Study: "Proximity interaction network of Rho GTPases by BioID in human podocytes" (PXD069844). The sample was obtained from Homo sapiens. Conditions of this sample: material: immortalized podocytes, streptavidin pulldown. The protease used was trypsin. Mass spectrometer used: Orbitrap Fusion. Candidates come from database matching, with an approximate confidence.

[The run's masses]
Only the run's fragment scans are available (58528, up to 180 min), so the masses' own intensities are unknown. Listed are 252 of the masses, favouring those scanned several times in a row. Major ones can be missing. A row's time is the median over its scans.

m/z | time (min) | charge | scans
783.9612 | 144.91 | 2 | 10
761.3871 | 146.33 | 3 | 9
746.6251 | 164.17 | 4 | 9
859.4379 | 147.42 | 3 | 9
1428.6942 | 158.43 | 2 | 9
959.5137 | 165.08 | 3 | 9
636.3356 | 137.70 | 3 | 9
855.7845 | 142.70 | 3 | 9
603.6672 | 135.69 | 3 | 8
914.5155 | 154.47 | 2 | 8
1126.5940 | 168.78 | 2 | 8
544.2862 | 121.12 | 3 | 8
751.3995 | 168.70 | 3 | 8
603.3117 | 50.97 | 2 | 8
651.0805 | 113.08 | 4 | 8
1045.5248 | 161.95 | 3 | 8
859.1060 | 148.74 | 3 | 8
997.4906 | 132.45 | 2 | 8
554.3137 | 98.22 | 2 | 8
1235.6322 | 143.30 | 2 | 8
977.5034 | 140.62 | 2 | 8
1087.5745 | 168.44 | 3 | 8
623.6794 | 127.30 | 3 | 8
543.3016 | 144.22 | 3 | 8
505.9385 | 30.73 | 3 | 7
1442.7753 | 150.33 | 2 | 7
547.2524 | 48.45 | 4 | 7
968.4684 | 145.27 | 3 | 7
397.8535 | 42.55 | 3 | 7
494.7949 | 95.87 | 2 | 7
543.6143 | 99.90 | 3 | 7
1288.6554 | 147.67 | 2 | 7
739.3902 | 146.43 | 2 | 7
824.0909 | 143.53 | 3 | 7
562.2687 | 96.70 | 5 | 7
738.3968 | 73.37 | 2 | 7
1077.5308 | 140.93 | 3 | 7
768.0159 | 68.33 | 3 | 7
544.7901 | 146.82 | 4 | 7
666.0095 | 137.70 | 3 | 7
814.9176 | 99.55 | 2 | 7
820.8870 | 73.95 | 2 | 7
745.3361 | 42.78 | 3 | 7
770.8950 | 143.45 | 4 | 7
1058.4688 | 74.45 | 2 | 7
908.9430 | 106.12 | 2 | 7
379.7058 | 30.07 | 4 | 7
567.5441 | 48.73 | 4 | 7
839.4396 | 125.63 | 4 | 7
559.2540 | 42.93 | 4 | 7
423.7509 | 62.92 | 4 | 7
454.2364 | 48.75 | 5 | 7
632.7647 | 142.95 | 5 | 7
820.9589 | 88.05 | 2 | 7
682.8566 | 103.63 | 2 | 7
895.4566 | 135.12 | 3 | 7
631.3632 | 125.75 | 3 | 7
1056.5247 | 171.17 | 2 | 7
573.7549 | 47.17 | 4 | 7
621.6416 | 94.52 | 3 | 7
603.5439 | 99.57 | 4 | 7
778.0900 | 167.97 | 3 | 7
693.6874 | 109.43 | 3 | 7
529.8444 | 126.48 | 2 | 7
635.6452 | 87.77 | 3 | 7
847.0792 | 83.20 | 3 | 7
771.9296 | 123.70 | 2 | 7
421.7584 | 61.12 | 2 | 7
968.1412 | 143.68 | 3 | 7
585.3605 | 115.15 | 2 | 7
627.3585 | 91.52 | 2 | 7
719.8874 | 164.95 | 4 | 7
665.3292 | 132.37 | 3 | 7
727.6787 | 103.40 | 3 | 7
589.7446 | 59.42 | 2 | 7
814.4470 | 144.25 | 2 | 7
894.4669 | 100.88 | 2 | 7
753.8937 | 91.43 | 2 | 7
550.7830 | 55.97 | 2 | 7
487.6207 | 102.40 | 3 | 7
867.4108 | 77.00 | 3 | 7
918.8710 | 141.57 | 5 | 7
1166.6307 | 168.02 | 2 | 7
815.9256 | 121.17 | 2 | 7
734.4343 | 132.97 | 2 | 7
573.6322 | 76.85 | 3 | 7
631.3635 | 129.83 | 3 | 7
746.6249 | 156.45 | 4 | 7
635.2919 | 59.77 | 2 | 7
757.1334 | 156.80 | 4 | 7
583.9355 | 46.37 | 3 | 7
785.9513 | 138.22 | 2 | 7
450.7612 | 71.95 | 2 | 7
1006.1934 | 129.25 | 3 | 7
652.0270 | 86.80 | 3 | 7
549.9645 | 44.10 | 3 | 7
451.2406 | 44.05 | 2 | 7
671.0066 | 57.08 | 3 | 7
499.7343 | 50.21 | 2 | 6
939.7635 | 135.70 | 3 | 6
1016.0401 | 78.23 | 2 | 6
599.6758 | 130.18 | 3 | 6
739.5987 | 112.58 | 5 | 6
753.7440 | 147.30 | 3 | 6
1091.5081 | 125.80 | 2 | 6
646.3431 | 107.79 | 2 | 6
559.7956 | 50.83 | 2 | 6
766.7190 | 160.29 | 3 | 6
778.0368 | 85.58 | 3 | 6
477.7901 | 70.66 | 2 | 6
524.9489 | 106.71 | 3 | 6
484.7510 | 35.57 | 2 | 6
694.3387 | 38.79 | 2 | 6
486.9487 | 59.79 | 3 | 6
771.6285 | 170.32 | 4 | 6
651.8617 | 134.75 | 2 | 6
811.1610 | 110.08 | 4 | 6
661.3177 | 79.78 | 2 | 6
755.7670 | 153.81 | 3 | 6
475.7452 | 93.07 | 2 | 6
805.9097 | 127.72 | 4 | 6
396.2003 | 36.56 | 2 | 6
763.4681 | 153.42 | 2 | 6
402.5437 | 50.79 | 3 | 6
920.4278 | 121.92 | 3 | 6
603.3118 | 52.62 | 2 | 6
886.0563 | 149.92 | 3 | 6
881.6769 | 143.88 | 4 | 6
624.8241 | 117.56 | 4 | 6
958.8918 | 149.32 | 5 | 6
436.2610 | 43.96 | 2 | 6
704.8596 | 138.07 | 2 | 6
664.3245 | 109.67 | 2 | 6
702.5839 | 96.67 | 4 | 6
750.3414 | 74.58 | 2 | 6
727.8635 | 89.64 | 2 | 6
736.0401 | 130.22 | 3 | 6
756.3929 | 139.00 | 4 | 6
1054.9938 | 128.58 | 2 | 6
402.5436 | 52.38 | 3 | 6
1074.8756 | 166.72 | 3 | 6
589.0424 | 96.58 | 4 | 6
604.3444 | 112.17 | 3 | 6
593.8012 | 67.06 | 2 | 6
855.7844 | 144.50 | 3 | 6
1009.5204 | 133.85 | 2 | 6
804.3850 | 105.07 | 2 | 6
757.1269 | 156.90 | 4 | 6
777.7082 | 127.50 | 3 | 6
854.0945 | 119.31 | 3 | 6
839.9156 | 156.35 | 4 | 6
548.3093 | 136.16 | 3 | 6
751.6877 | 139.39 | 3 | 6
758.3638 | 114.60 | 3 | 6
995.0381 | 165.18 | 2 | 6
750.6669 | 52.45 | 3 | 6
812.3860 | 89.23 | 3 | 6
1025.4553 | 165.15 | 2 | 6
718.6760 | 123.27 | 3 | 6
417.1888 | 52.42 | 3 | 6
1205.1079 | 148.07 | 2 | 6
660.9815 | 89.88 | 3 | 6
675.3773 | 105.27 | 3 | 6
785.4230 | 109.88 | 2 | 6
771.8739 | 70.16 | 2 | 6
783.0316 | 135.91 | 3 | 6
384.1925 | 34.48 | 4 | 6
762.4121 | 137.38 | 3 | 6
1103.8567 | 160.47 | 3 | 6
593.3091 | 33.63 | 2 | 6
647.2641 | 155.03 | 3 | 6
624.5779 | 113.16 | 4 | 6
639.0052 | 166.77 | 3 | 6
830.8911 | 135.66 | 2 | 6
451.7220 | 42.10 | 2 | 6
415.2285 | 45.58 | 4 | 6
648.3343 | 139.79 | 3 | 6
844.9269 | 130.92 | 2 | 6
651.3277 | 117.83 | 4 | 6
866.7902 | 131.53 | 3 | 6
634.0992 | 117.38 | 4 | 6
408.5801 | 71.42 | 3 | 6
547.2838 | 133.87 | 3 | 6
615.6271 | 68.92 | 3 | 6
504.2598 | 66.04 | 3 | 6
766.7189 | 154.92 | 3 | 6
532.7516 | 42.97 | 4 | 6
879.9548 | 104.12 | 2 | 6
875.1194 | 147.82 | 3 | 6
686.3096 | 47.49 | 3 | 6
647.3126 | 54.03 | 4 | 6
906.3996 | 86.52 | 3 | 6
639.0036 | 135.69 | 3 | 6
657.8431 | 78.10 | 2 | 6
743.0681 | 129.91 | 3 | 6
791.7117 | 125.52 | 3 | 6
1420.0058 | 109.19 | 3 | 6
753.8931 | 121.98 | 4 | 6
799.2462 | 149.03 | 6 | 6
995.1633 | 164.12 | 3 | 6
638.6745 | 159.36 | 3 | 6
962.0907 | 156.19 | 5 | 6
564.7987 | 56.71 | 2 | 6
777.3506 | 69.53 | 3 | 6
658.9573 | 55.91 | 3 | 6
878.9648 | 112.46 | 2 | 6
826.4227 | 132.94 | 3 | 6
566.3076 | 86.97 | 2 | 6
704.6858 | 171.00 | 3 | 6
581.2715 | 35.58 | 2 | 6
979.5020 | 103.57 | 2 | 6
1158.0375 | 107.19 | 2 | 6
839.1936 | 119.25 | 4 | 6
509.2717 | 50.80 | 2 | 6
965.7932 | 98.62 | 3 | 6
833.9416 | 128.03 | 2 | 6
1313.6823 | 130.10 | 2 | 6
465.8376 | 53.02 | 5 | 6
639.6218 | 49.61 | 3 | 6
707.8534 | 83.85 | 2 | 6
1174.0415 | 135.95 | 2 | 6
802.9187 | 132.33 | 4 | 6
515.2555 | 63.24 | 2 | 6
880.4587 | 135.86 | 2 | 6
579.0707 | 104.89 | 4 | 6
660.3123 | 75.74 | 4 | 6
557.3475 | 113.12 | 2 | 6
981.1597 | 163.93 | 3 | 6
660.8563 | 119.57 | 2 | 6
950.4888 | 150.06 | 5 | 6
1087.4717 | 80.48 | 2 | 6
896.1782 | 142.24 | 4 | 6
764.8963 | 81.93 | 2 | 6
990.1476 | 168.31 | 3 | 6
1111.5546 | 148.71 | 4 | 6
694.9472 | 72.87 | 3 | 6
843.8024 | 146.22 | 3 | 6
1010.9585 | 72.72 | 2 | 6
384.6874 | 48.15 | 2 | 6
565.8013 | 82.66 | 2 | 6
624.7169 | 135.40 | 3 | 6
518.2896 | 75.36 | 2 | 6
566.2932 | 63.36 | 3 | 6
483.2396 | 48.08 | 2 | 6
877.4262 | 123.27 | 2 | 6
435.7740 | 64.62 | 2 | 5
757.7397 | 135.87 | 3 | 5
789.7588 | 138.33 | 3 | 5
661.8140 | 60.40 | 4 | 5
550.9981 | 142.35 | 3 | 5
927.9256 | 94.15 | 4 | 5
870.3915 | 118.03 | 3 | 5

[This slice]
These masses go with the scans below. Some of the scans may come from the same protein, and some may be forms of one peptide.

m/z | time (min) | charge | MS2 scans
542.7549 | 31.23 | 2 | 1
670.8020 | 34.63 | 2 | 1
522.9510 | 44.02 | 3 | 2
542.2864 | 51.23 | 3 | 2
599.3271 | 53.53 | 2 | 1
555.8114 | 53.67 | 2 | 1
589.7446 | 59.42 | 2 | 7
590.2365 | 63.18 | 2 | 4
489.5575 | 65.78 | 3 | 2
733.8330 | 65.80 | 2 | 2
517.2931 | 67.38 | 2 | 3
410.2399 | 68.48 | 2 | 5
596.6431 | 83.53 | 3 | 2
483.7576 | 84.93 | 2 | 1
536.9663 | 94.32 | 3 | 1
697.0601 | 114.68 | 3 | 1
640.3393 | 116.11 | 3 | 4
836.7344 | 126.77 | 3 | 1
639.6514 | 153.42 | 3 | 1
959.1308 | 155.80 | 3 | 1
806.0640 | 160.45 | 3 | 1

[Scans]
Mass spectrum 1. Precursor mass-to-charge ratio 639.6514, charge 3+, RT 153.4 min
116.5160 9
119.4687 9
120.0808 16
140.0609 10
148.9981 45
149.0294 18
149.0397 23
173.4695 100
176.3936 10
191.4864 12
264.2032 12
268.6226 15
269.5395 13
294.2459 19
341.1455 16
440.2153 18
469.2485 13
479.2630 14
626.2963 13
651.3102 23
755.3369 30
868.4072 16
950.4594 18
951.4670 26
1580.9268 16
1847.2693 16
Matched peaks:
479.2630: y5
651.3102: y7 +GD
950.4594: y10 +GEL
341.1455: b3 +PNE
440.2153: b4 +V
626.2963: b5 +W
755.3369: b6 +E
120.0808: imm(F)
Best candidate: PNEVWEIVGELGDGAFGK (confidence 0.90)

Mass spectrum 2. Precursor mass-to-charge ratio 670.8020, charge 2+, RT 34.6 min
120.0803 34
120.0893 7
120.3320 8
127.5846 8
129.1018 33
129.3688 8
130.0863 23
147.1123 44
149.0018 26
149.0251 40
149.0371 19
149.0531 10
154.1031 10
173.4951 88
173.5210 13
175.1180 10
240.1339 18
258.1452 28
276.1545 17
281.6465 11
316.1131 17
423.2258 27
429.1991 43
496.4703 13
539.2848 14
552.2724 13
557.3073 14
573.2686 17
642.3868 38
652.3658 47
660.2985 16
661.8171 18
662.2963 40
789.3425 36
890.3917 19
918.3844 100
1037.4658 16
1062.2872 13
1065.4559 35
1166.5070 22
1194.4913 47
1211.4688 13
Matched peaks:
147.1123: y1 +K
276.1545: y2 +E
423.2258: y3 +F
552.2724: y4 +E
573.2686: b5
660.2985: b6 +S
789.3425: b7 +E
918.3844: b8 +E
1065.4559: b9 +F
1194.4913: b10 +E
129.1018: y1-H2O
130.0863: y1-NH3
258.1452: y2-H2O
1166.5070: y10-H2O
890.3917: a8
1037.4658: a9
662.2963: p-NH3(2+)
120.0803: imm(F)
Best candidate: RGETESEEFEK (confidence 0.99)

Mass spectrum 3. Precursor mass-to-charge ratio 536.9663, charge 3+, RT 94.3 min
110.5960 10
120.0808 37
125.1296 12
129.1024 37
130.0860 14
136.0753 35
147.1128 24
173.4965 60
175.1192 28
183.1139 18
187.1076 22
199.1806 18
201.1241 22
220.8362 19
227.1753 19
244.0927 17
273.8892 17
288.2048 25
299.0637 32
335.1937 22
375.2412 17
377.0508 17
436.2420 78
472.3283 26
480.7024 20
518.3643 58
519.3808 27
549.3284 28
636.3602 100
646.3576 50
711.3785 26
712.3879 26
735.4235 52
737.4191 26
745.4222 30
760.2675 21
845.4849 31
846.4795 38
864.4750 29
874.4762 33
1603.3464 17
Matched peaks:
147.1128: y1 +K
335.1937: y3 +TS
436.2420: y4 +T
549.3284: y5 +I
636.3602: y6 +S
735.4235: y7 +V
864.4750: y8 +E
375.2412: b3 +KFV
646.3576: b6 +VDG
745.4222: b7 +V
874.4762: b8 +E
129.1024: y1-H2O
130.0860: y1-NH3
846.4795: a8
183.1139: int(SI-H2O)
187.1076: int(VS)
201.1241: int(SI)
120.0808: imm(F)
Best candidate: KFVVDGVEVSITTSK (confidence 0.99)

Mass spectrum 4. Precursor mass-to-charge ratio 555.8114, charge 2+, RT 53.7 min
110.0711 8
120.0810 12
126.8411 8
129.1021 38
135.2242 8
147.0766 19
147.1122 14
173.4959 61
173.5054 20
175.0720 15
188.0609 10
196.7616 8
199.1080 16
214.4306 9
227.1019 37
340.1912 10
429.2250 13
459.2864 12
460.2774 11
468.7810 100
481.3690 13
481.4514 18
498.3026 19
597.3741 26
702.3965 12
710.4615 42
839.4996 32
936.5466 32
Matched peaks:
147.1122: y1 +K
498.3026: y4 +THL
597.3741: y5 +V
710.4615: y6 +L
839.4996: y7 +E
936.5466: y8 +P
468.7810: y8(2+)
175.0720: b2 +SS
129.1021: y1-H2O
147.0766: a2
199.1080: int(PE-CO)
227.1019: int(PE)
110.0711: imm(H)
Best candidate: SSPELVTHLK (confidence 0.99)

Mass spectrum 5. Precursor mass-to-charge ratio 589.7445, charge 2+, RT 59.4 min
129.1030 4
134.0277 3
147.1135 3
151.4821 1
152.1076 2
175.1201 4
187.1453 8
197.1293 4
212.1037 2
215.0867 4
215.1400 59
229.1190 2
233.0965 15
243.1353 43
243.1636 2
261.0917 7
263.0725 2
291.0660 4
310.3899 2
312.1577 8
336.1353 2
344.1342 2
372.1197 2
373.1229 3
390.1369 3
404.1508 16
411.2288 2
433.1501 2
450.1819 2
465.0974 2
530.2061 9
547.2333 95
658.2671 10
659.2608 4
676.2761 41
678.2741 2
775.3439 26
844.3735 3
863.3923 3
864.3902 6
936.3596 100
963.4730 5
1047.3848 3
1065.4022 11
Matched peaks:
175.1201: y1 +R
336.1353: y2 +C(cm)
450.1819: y3 +N
547.2333: y4 +P
676.2761: y5 +E
775.3439: y6 +V
936.3596: y7 +C(cm)
1065.4022: y8 +E
243.1353: b2 +LE
404.1508: b3 +C(cm)
433.1501: y3-NH3
530.2061: y4-NH3
658.2671: y5-H2O
1047.3848: y8-H2O
215.1400: a2
212.1037: int(PN)
229.1190: int(VE)
233.0965: int(C(cm)V-CO)
261.0917: int(C(cm)V)
263.0725: int(EC(cm)-CO)
291.0660: int(EC(cm))
373.1229: int(PNC(cm))
390.1369: int(EC(cm)V)
Best candidate: LEC(cm)VEPNC(cm)R (confidence 0.99)

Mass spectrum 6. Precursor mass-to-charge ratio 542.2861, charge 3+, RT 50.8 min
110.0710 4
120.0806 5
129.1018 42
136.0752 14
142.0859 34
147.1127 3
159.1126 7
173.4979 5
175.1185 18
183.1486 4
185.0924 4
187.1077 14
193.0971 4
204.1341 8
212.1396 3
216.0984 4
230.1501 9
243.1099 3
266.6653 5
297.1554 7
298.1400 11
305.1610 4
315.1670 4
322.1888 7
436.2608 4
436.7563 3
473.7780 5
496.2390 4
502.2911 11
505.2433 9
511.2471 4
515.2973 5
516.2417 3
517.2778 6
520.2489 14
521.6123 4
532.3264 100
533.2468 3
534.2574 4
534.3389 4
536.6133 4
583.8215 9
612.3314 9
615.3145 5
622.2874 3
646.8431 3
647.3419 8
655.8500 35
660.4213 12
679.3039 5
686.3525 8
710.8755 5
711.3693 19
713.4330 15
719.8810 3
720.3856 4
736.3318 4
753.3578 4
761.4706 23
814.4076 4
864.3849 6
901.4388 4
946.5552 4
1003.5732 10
Matched peaks:
175.1185: y1 +R
322.1888: y2 +F
532.3264: y4 +PI
266.6653: y4(2+)
660.4213: y5 +K
761.4706: y6 +T
946.5552: y8 +GQ
473.7780: y8(2+)
1003.5732: y9 +G
502.2911: y9(2+)
583.8215: y10(2+) +Y
612.3314: y11(2+) +G
655.8500: y12(2+) +S
719.8810: y13(2+) +Q
315.1670: b2 +K(cm)Q
622.2874: b5 +SGY
679.3039: b6 +G
736.3318: b7 +G
864.3849: b8 +Q
305.1610: y2-NH3
515.2973: y4-NH3
436.2608: y7-H2O(2+)
436.7563: y7-NH3(2+)
646.8431: y12-H2O(2+)
647.3419: y12-NH3(2+)
710.8755: y13-H2O(2+)
711.3693: y13-NH3(2+)
297.1554: b2-H2O
298.1400: b2-NH3
159.1126: a1
536.6133: p-NH3(3+)
212.1396: int(TK-H2O)
216.0984: int(QS)
230.1501: int(TK)
243.1099: int(GGQ)
120.0806: imm(F)
136.0752: imm(Y)
720.3856: y13(2+)+i
Best candidate: K(cm)QSGYGGQTKPIFR (confidence 0.75) or anything else (confidence 0.25)

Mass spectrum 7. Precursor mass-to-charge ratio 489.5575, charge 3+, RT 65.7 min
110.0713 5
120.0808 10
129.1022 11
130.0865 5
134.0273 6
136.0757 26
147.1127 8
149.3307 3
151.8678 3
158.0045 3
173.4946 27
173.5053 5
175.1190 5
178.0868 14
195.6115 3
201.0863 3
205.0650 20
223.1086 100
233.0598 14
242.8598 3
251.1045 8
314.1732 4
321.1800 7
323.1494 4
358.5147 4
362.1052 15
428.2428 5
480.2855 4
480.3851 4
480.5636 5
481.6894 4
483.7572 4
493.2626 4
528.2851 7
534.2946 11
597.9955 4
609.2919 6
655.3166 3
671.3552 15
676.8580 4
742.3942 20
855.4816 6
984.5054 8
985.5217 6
Matched peaks:
147.1127: y1 +K
321.1800: y3 +SS
534.2946: y5 +NV
671.3552: y6 +H
742.3942: y7 +A
855.4816: y8 +I
428.2428: y8(2+)
528.2851: y10(2+) +AE
251.1045: b2 +SY
129.1022: y1-H2O
130.0865: y1-NH3
483.7572: y9-H2O(2+)
223.1086: a2
205.0650: int(C(cm)A-CO)
233.0598: int(C(cm)A)
314.1732: int(AEI)
323.1494: int(AHN)
362.1052: int(C(cm)AE)
110.0713: imm(H)
136.0757: imm(Y)
Best candidate: SYC(cm)AEIAHNVSSK (confidence 0.99)

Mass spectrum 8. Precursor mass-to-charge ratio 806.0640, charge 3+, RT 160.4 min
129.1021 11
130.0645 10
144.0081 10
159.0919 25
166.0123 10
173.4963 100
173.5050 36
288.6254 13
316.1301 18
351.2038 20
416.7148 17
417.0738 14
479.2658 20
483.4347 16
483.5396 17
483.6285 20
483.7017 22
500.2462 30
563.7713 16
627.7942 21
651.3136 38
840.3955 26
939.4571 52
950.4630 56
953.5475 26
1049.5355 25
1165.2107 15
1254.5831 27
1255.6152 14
Relative to scan 1, the neutral mass is about 499.24 Da heavier. Recurring here: that scan's y5, y7 and y10. Moved by the same mass: that scan's b3 to 840.3955 (b7 here), b4 to 939.4571 (b8 here), b6 to 1254.5831 (b10 here).
Matched peaks:
351.2038: y3 +FGK
479.2658: y5 +GA
651.3136: y7 +GD
950.4630: y10 +GEL
1049.5355: y11 +V
500.2462: b4
840.3955: b7 +PNE
939.4571: b8 +V
1254.5831: b10 +WE
627.7942: b10(2+)
129.1021: y1-H2O
316.1301: int(WE)
159.0919: imm(W)
Best candidate: RDLDPNEVWEIVGELGDGAFGK (confidence 0.90)

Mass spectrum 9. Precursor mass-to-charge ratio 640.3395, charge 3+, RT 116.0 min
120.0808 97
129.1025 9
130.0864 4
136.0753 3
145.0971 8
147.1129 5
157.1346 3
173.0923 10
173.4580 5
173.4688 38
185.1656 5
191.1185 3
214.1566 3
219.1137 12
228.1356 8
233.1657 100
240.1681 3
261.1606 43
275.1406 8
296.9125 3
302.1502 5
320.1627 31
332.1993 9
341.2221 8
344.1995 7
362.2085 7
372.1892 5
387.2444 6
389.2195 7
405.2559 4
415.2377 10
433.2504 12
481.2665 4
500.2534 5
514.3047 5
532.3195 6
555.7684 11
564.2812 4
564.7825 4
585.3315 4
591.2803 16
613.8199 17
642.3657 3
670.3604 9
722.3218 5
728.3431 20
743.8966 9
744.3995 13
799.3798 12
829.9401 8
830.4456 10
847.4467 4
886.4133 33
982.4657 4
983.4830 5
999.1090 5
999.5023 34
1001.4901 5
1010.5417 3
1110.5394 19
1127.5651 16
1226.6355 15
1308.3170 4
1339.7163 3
Matched peaks:
147.1129: y1 +K
389.2195: y3 +QN
591.2803: y5 +SD
728.3431: y6 +H
799.3798: y7 +A
886.4133: y8 +S
999.5023: y9 +I
500.2534: y9(2+)
1127.5651: y10 +Q
564.2812: y10(2+)
1226.6355: y11 +V
613.8199: y11(2+)
1339.7163: y12 +L
670.3604: y12(2+)
743.8966: y13(2+) +F
261.1606: b2 +FL
362.2085: b3 +T
433.2504: b4 +A
829.9401: b15(2+)
129.1025: y1-H2O
130.0864: y1-NH3
372.1892: y3-NH3
982.4657: y9-NH3
1110.5394: y10-NH3
555.7684: y10-NH3(2+)
344.1995: b3-H2O
415.2377: b4-H2O
233.1657: a2
405.2559: a4
191.1185: int(AF-CO)
219.1137: int(AF)
228.1356: int(VQ)
320.1627: int(TAF)
332.1993: int(AFL)
341.2221: int(LVQ)
120.0808: imm(F)
564.7825: y10(2+)+i
744.3995: y13(2+)+i
830.4456: b15(2+)+i
Best candidate: FLTAFLVQISAHSDQNK (confidence 0.99)

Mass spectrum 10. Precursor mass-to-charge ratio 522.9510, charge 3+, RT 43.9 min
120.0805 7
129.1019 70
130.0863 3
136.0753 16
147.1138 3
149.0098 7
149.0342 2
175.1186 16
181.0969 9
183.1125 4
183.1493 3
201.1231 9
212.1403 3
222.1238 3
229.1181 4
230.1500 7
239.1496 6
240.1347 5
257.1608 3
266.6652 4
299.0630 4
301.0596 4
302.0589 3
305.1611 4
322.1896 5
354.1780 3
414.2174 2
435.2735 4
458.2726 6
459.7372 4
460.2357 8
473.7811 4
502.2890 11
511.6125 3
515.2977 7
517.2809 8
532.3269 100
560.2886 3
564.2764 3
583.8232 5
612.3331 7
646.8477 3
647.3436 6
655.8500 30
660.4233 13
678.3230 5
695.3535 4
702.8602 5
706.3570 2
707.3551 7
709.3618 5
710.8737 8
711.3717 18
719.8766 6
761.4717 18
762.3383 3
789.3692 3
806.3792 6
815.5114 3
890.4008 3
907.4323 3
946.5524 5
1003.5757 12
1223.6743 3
Matched peaks:
175.1186: y1 +R
322.1896: y2 +F
435.2735: y3 +I
532.3269: y4 +P
266.6652: y4(2+)
660.4233: y5 +K
761.4717: y6 +T
946.5524: y8 +GQ
473.7811: y8(2+)
1003.5757: y9 +G
502.2890: y9(2+)
583.8232: y10(2+) +Y
1223.6743: y11 +G
612.3331: y11(2+)
655.8500: y12(2+) +S
719.8766: y13(2+) +Q
257.1608: b2 +KQ
564.2764: b5 +SGY
678.3230: b7 +GG
806.3792: b8 +Q
907.4323: b9 +T
305.1611: y2-NH3
515.2977: y4-NH3
646.8477: y12-H2O(2+)
647.3436: y12-NH3(2+)
710.8737: y13-H2O(2+)
711.3717: y13-NH3(2+)
239.1496: b2-H2O
240.1347: b2-NH3
120.0805: b2-H2O(2+)
890.4008: b9-NH3
517.2809: p-NH3(3+)
212.1403: int(TK-H2O)
230.1500: int(TK)
136.0753: imm(Y)
Best candidate: KQSGYGGQTKPIFR (confidence 0.99)

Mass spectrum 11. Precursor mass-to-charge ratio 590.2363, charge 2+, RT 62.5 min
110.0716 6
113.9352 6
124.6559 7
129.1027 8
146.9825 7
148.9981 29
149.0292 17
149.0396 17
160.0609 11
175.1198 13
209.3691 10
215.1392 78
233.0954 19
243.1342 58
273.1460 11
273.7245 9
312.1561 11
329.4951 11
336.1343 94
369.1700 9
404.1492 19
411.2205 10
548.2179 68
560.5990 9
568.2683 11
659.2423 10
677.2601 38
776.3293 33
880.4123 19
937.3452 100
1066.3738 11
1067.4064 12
Compared with scan 5, this peptide measures about 0.98 Da heavier. Shared peaks include that scan's b2, b3, y1 and y2. Moved by the same mass: scan 5's y4 to 548.2179, y5 to 677.2601, y6 to 776.3293, y7 to 937.3452, y8 to 1066.3738.
Matched peaks:
175.1198: y1 +R
336.1343: y2 +C(cm)
548.2179: y4 +PN(deam)
677.2601: y5 +E
776.3293: y6 +V
937.3452: y7 +C(cm)
1066.3738: y8 +E
243.1342: b2 +LE
404.1492: b3 +C(cm)
659.2423: y5-H2O
215.1392: a2
Best candidate: LEC(cm)VEPN(deam)C(cm)R (confidence 0.99)

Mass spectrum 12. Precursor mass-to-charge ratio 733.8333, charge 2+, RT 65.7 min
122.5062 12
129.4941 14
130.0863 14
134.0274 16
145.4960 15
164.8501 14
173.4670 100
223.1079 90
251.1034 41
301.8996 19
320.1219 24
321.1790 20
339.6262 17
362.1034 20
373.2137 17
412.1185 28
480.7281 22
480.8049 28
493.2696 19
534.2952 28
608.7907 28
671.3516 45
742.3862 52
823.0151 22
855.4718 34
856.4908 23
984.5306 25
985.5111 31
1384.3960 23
Same neutral mass as scan 7, in a different charge state and at about the same time. The peaks in common include that scan's b2, y3, y5, y6, y7 and y8.
Matched peaks:
321.1790: y3 +SSK
534.2952: y5 +NV
671.3516: y6 +H
742.3862: y7 +A
855.4718: y8 +I
984.5306: y9 +E
608.7907: y11(2+) +C(cm)A
251.1034: b2 +SY
412.1185: b3 +C(cm)
130.0863: y1-NH3
223.1079: a2
362.1034: int(C(cm)AE)
Best candidate: SYC(cm)AEIAHNVSSK (confidence 0.99)

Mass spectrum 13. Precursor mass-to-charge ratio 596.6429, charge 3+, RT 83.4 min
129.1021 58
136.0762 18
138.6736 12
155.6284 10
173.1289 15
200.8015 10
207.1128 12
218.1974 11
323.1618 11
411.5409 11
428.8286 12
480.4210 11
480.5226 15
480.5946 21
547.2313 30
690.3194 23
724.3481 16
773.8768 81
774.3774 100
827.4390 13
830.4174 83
Matched peaks:
547.2313: y4
724.3481: y11(2+)
773.8768: y12(2+) +V
830.4174: y13(2+) +I
774.3774: y12(2+)+i
Best candidate: KIVLRLEC(cm)VEPNC(cm)R (confidence 0.90)

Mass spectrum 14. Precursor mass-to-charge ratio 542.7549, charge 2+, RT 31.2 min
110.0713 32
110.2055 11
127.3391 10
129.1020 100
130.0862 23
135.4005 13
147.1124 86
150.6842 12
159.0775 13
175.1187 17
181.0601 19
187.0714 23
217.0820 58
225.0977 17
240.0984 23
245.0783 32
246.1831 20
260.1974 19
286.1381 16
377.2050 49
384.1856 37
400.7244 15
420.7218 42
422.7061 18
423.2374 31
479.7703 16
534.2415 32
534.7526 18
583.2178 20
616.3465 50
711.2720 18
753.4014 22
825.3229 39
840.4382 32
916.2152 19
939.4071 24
Matched peaks:
147.1124: y1 +K
260.1974: y2 +L
616.3465: y5 +NQN
753.4014: y6 +H
377.2050: y6(2+)
840.4382: y7 +S
420.7218: y7(2+)
245.0783: b2 +DE
583.2178: b5 +SHN
711.2720: b6 +Q
825.3229: b7 +N
129.1020: y1-H2O
130.0862: y1-NH3
217.0820: a2
534.2415: p-NH3(2+)
225.0977: int(SH)
110.0713: imm(H)
Best candidate: DESHNQNLK (confidence 0.99)

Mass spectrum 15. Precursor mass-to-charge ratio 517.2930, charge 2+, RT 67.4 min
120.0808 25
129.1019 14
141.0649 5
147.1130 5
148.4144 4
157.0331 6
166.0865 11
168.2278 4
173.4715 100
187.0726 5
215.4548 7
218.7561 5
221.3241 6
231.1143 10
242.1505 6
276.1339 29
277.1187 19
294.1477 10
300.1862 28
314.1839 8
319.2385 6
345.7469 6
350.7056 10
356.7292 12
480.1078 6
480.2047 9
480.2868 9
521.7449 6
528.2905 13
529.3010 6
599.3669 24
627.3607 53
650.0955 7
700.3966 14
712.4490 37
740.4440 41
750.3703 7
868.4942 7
Matched peaks:
166.0865: y1 +F
294.1477: y2 +Q
528.2905: b4
627.3607: b5 +V
314.1839: b5(2+)
740.4440: b6 +I
868.4942: b7 +Q
276.1339: y2-H2O
277.1187: y2-NH3
599.3669: a5
712.4490: a6
120.0808: imm(F)
Best candidate: RK(cm)GQVIQF (confidence 0.60) or anything else (confidence 0.40)

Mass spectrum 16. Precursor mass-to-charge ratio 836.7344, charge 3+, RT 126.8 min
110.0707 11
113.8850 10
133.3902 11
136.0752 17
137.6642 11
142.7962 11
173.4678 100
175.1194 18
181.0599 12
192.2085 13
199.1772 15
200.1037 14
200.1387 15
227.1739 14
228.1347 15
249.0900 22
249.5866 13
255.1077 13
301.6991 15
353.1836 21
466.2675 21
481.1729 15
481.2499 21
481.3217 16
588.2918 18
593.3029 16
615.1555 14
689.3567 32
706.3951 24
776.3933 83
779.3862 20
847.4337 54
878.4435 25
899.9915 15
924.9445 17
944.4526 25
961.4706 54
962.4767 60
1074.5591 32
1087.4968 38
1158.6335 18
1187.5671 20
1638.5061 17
Matched peaks:
175.1194: y1 +R
689.3567: y6
776.3933: y7 +S
847.4337: y8 +A
961.4706: y9 +N
1074.5591: y10 +L
593.3029: b5
706.3951: b6 +L
1087.4968: b9 +C(cm)GY
944.4526: y9-NH3
110.0707: imm(H)
136.0752: imm(Y)
962.4767: y9+i
Best candidate: VDLQHLC(cm)GYVTM(ox)LNASSQLADR (confidence 0.90)

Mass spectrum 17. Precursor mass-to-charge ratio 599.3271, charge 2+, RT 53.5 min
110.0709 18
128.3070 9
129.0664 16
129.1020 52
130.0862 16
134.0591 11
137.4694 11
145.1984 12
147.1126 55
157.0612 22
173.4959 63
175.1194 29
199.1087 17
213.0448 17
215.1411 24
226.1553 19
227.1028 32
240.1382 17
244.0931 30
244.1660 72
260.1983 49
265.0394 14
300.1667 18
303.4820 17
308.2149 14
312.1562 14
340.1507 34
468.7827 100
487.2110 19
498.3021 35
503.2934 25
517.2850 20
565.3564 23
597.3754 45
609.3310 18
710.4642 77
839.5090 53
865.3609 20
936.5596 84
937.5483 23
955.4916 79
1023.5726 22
Relative to scan 4, the neutral mass is about 87.03 Da heavier. Recurring here: that scan's y1, y4, y5, y6, y7, y8 and y8(2+).
Matched peaks:
147.1126: y1 +K
260.1983: y2 +L
498.3021: y4 +TH
597.3754: y5 +V
710.4642: y6 +L
839.5090: y7 +E
936.5596: y8 +P
468.7827: y8(2+)
1023.5726: y9 +S
129.1020: y1-H2O
130.0862: y1-NH3
503.2934: y9-H2O(2+)
157.0612: b2-H2O
244.0931: b3-H2O
199.1087: int(PE-CO)
227.1028: int(PE)
110.0709: imm(H)
Best candidate: SSSPELVTHLK (confidence 0.99)

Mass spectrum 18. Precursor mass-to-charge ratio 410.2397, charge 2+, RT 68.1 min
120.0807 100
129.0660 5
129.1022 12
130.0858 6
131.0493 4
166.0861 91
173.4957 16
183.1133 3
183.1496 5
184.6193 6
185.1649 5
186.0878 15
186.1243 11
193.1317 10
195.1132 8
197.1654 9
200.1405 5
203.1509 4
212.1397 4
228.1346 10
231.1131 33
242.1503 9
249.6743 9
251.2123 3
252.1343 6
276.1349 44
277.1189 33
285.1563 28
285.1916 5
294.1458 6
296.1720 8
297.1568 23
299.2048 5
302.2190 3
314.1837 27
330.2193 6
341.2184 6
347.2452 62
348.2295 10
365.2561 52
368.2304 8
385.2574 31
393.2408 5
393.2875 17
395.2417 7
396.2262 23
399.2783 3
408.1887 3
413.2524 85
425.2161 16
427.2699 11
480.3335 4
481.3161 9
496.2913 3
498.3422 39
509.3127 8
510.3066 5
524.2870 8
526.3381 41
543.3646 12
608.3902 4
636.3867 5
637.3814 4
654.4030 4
Matched peaks:
166.0861: y1 +F
294.1458: y2 +Q
186.1243: b2 +KG
314.1837: b3 +Q
413.2524: b4 +V
526.3381: b5 +I
276.1349: y2-H2O
277.1189: y2-NH3
296.1720: b3-H2O
297.1568: b3-NH3
395.2417: b4-H2O
396.2262: b4-NH3
509.3127: b5-NH3
636.3867: b6-H2O
385.2574: a4
498.3422: a5
186.0878: int(GQ)
200.1405: int(QV-CO)
228.1346: int(QV)
242.1503: int(IQ)
285.1563: int(GQV)
341.2184: int(QVI)
120.0807: imm(F)
Best candidate: KGQVIQF (confidence 0.99)

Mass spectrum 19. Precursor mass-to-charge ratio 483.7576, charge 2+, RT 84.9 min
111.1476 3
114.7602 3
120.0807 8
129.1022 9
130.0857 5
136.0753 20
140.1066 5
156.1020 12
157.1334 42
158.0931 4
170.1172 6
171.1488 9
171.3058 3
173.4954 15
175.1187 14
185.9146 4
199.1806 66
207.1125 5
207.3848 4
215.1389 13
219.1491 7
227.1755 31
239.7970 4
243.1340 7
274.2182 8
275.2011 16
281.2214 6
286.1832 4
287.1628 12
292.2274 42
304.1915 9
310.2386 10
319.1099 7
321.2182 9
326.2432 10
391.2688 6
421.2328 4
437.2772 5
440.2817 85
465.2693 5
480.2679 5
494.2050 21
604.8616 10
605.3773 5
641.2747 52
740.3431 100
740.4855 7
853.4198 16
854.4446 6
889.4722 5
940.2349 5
Matched peaks:
175.1187: y1 +R
494.2050: y4 +SAC(cm)
641.2747: y5 +F
740.3431: y6 +V
853.4198: y7 +I
227.1755: b2 +II
326.2432: b3 +V
158.0931: y1-NH3
319.1099: y2-NH3
199.1806: a2
120.0807: imm(F)
Best candidate: IIVFSAC(cm)R (confidence 0.99)

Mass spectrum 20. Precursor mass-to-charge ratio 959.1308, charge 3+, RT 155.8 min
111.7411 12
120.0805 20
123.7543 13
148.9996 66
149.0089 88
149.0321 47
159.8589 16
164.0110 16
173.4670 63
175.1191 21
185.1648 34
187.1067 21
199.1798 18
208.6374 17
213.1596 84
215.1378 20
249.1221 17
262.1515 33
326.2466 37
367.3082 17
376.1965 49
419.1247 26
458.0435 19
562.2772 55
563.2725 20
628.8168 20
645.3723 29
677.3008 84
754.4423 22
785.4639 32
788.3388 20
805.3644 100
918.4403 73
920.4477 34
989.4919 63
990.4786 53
Matched peaks:
175.1191: y1 +R
262.1515: y2 +S
376.1965: y3 +N
562.2772: y4 +W
677.3008: y5 +D
805.3644: y6 +Q
918.4403: y7 +L
989.4919: y8 +A
213.1596: b2 +VL
326.2466: b3 +I
754.4423: b7
788.3388: y6-NH3
185.1648: a2
419.1247: int(QC(cm)E)
Best candidate: VLILDEATSALDVQC(cm)EQALQDWNSR (confidence 0.90)

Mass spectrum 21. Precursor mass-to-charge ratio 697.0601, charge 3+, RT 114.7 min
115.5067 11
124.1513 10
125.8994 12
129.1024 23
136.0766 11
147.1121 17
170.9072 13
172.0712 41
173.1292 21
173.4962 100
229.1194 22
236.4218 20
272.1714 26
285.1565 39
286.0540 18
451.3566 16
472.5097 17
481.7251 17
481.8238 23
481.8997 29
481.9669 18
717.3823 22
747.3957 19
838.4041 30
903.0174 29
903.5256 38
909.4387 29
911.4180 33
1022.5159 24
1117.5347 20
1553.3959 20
Matched peaks:
147.1121: y1 +K
838.4041: y8
909.4387: y9 +A
1022.5159: y10 +L
903.0174: y18(2+)
172.0712: b2 +NG
285.1565: b3 +L
129.1024: y1-H2O
136.0766: imm(Y)
903.5256: y18(2+)+i
Best candidate: NGLSLAALKKALAAGGYDVEK (confidence 0.90)

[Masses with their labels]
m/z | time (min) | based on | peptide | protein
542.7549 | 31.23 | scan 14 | DESHNQNLK | STK10
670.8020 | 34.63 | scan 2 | RGETESEEFEK | CALD1
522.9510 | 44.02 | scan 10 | KQSGYGGQTKPIFR | RPL36A (or a close relative)
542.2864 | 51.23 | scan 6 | K(cm)QSGYGGQTKPIFR (uncertain) | RPL36A (or a close relative), if the peptide is right
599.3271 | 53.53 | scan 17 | SSSPELVTHLK | ARHGAP1
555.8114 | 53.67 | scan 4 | SSPELVTHLK | ARHGAP1
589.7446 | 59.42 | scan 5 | LEC(cm)VEPNC(cm)R | RPL36A (or a close relative)
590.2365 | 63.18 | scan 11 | LEC(cm)VEPN(deam)C(cm)R | RPL36A (or a close relative)
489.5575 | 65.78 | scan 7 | SYC(cm)AEIAHNVSSK | RPL32
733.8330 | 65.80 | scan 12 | SYC(cm)AEIAHNVSSK | RPL32
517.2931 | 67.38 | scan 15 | RK(cm)GQVIQF (uncertain) | RPL36A (or a close relative), if the peptide is right
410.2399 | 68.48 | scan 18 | KGQVIQF | RPL36A (or a close relative)
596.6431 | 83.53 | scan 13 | KIVLRLEC(cm)VEPNC(cm)R | RPL36A (or a close relative)
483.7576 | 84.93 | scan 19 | IIVFSAC(cm)R | ARHGAP1
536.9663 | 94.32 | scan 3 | KFVVDGVEVSITTSK | STK10
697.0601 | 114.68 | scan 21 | NGLSLAALKKALAAGGYDVEK | H1-5
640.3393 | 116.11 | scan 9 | FLTAFLVQISAHSDQNK | ARHGAP1
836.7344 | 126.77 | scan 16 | VDLQHLC(cm)GYVTM(ox)LNASSQLADR | FAM91A1
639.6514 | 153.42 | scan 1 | PNEVWEIVGELGDGAFGK | STK10
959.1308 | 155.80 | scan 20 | VLILDEATSALDVQC(cm)EQALQDWNSR | TAP2
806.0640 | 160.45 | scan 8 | RDLDPNEVWEIVGELGDGAFGK | STK10

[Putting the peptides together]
- Scans 1, 3, 8 and 14: 4 peptides of Serine/threonine-protein kinase 10 (STK10, O94804). These scans cover residues 28-49, 532-546 and 903-911 of its 968 residues.
- Scans 4, 9, 17 and 19: 4 peptides of Rho GTPase-activating protein 1 (ARHGAP1, Q07960). These scans cover residues 49-59, 85-92 and 370-386 of its 439 residues.
- Scans 5, 10, 11, 13 and 18: 4 peptides of Large ribosomal subunit protein eL42 (RPL36A, P83881). These scans cover residues 44-57, 65-78 and 100-106 of its 106 residues. Each could also come from a close relative. Scans 6 and 15 may belong here too.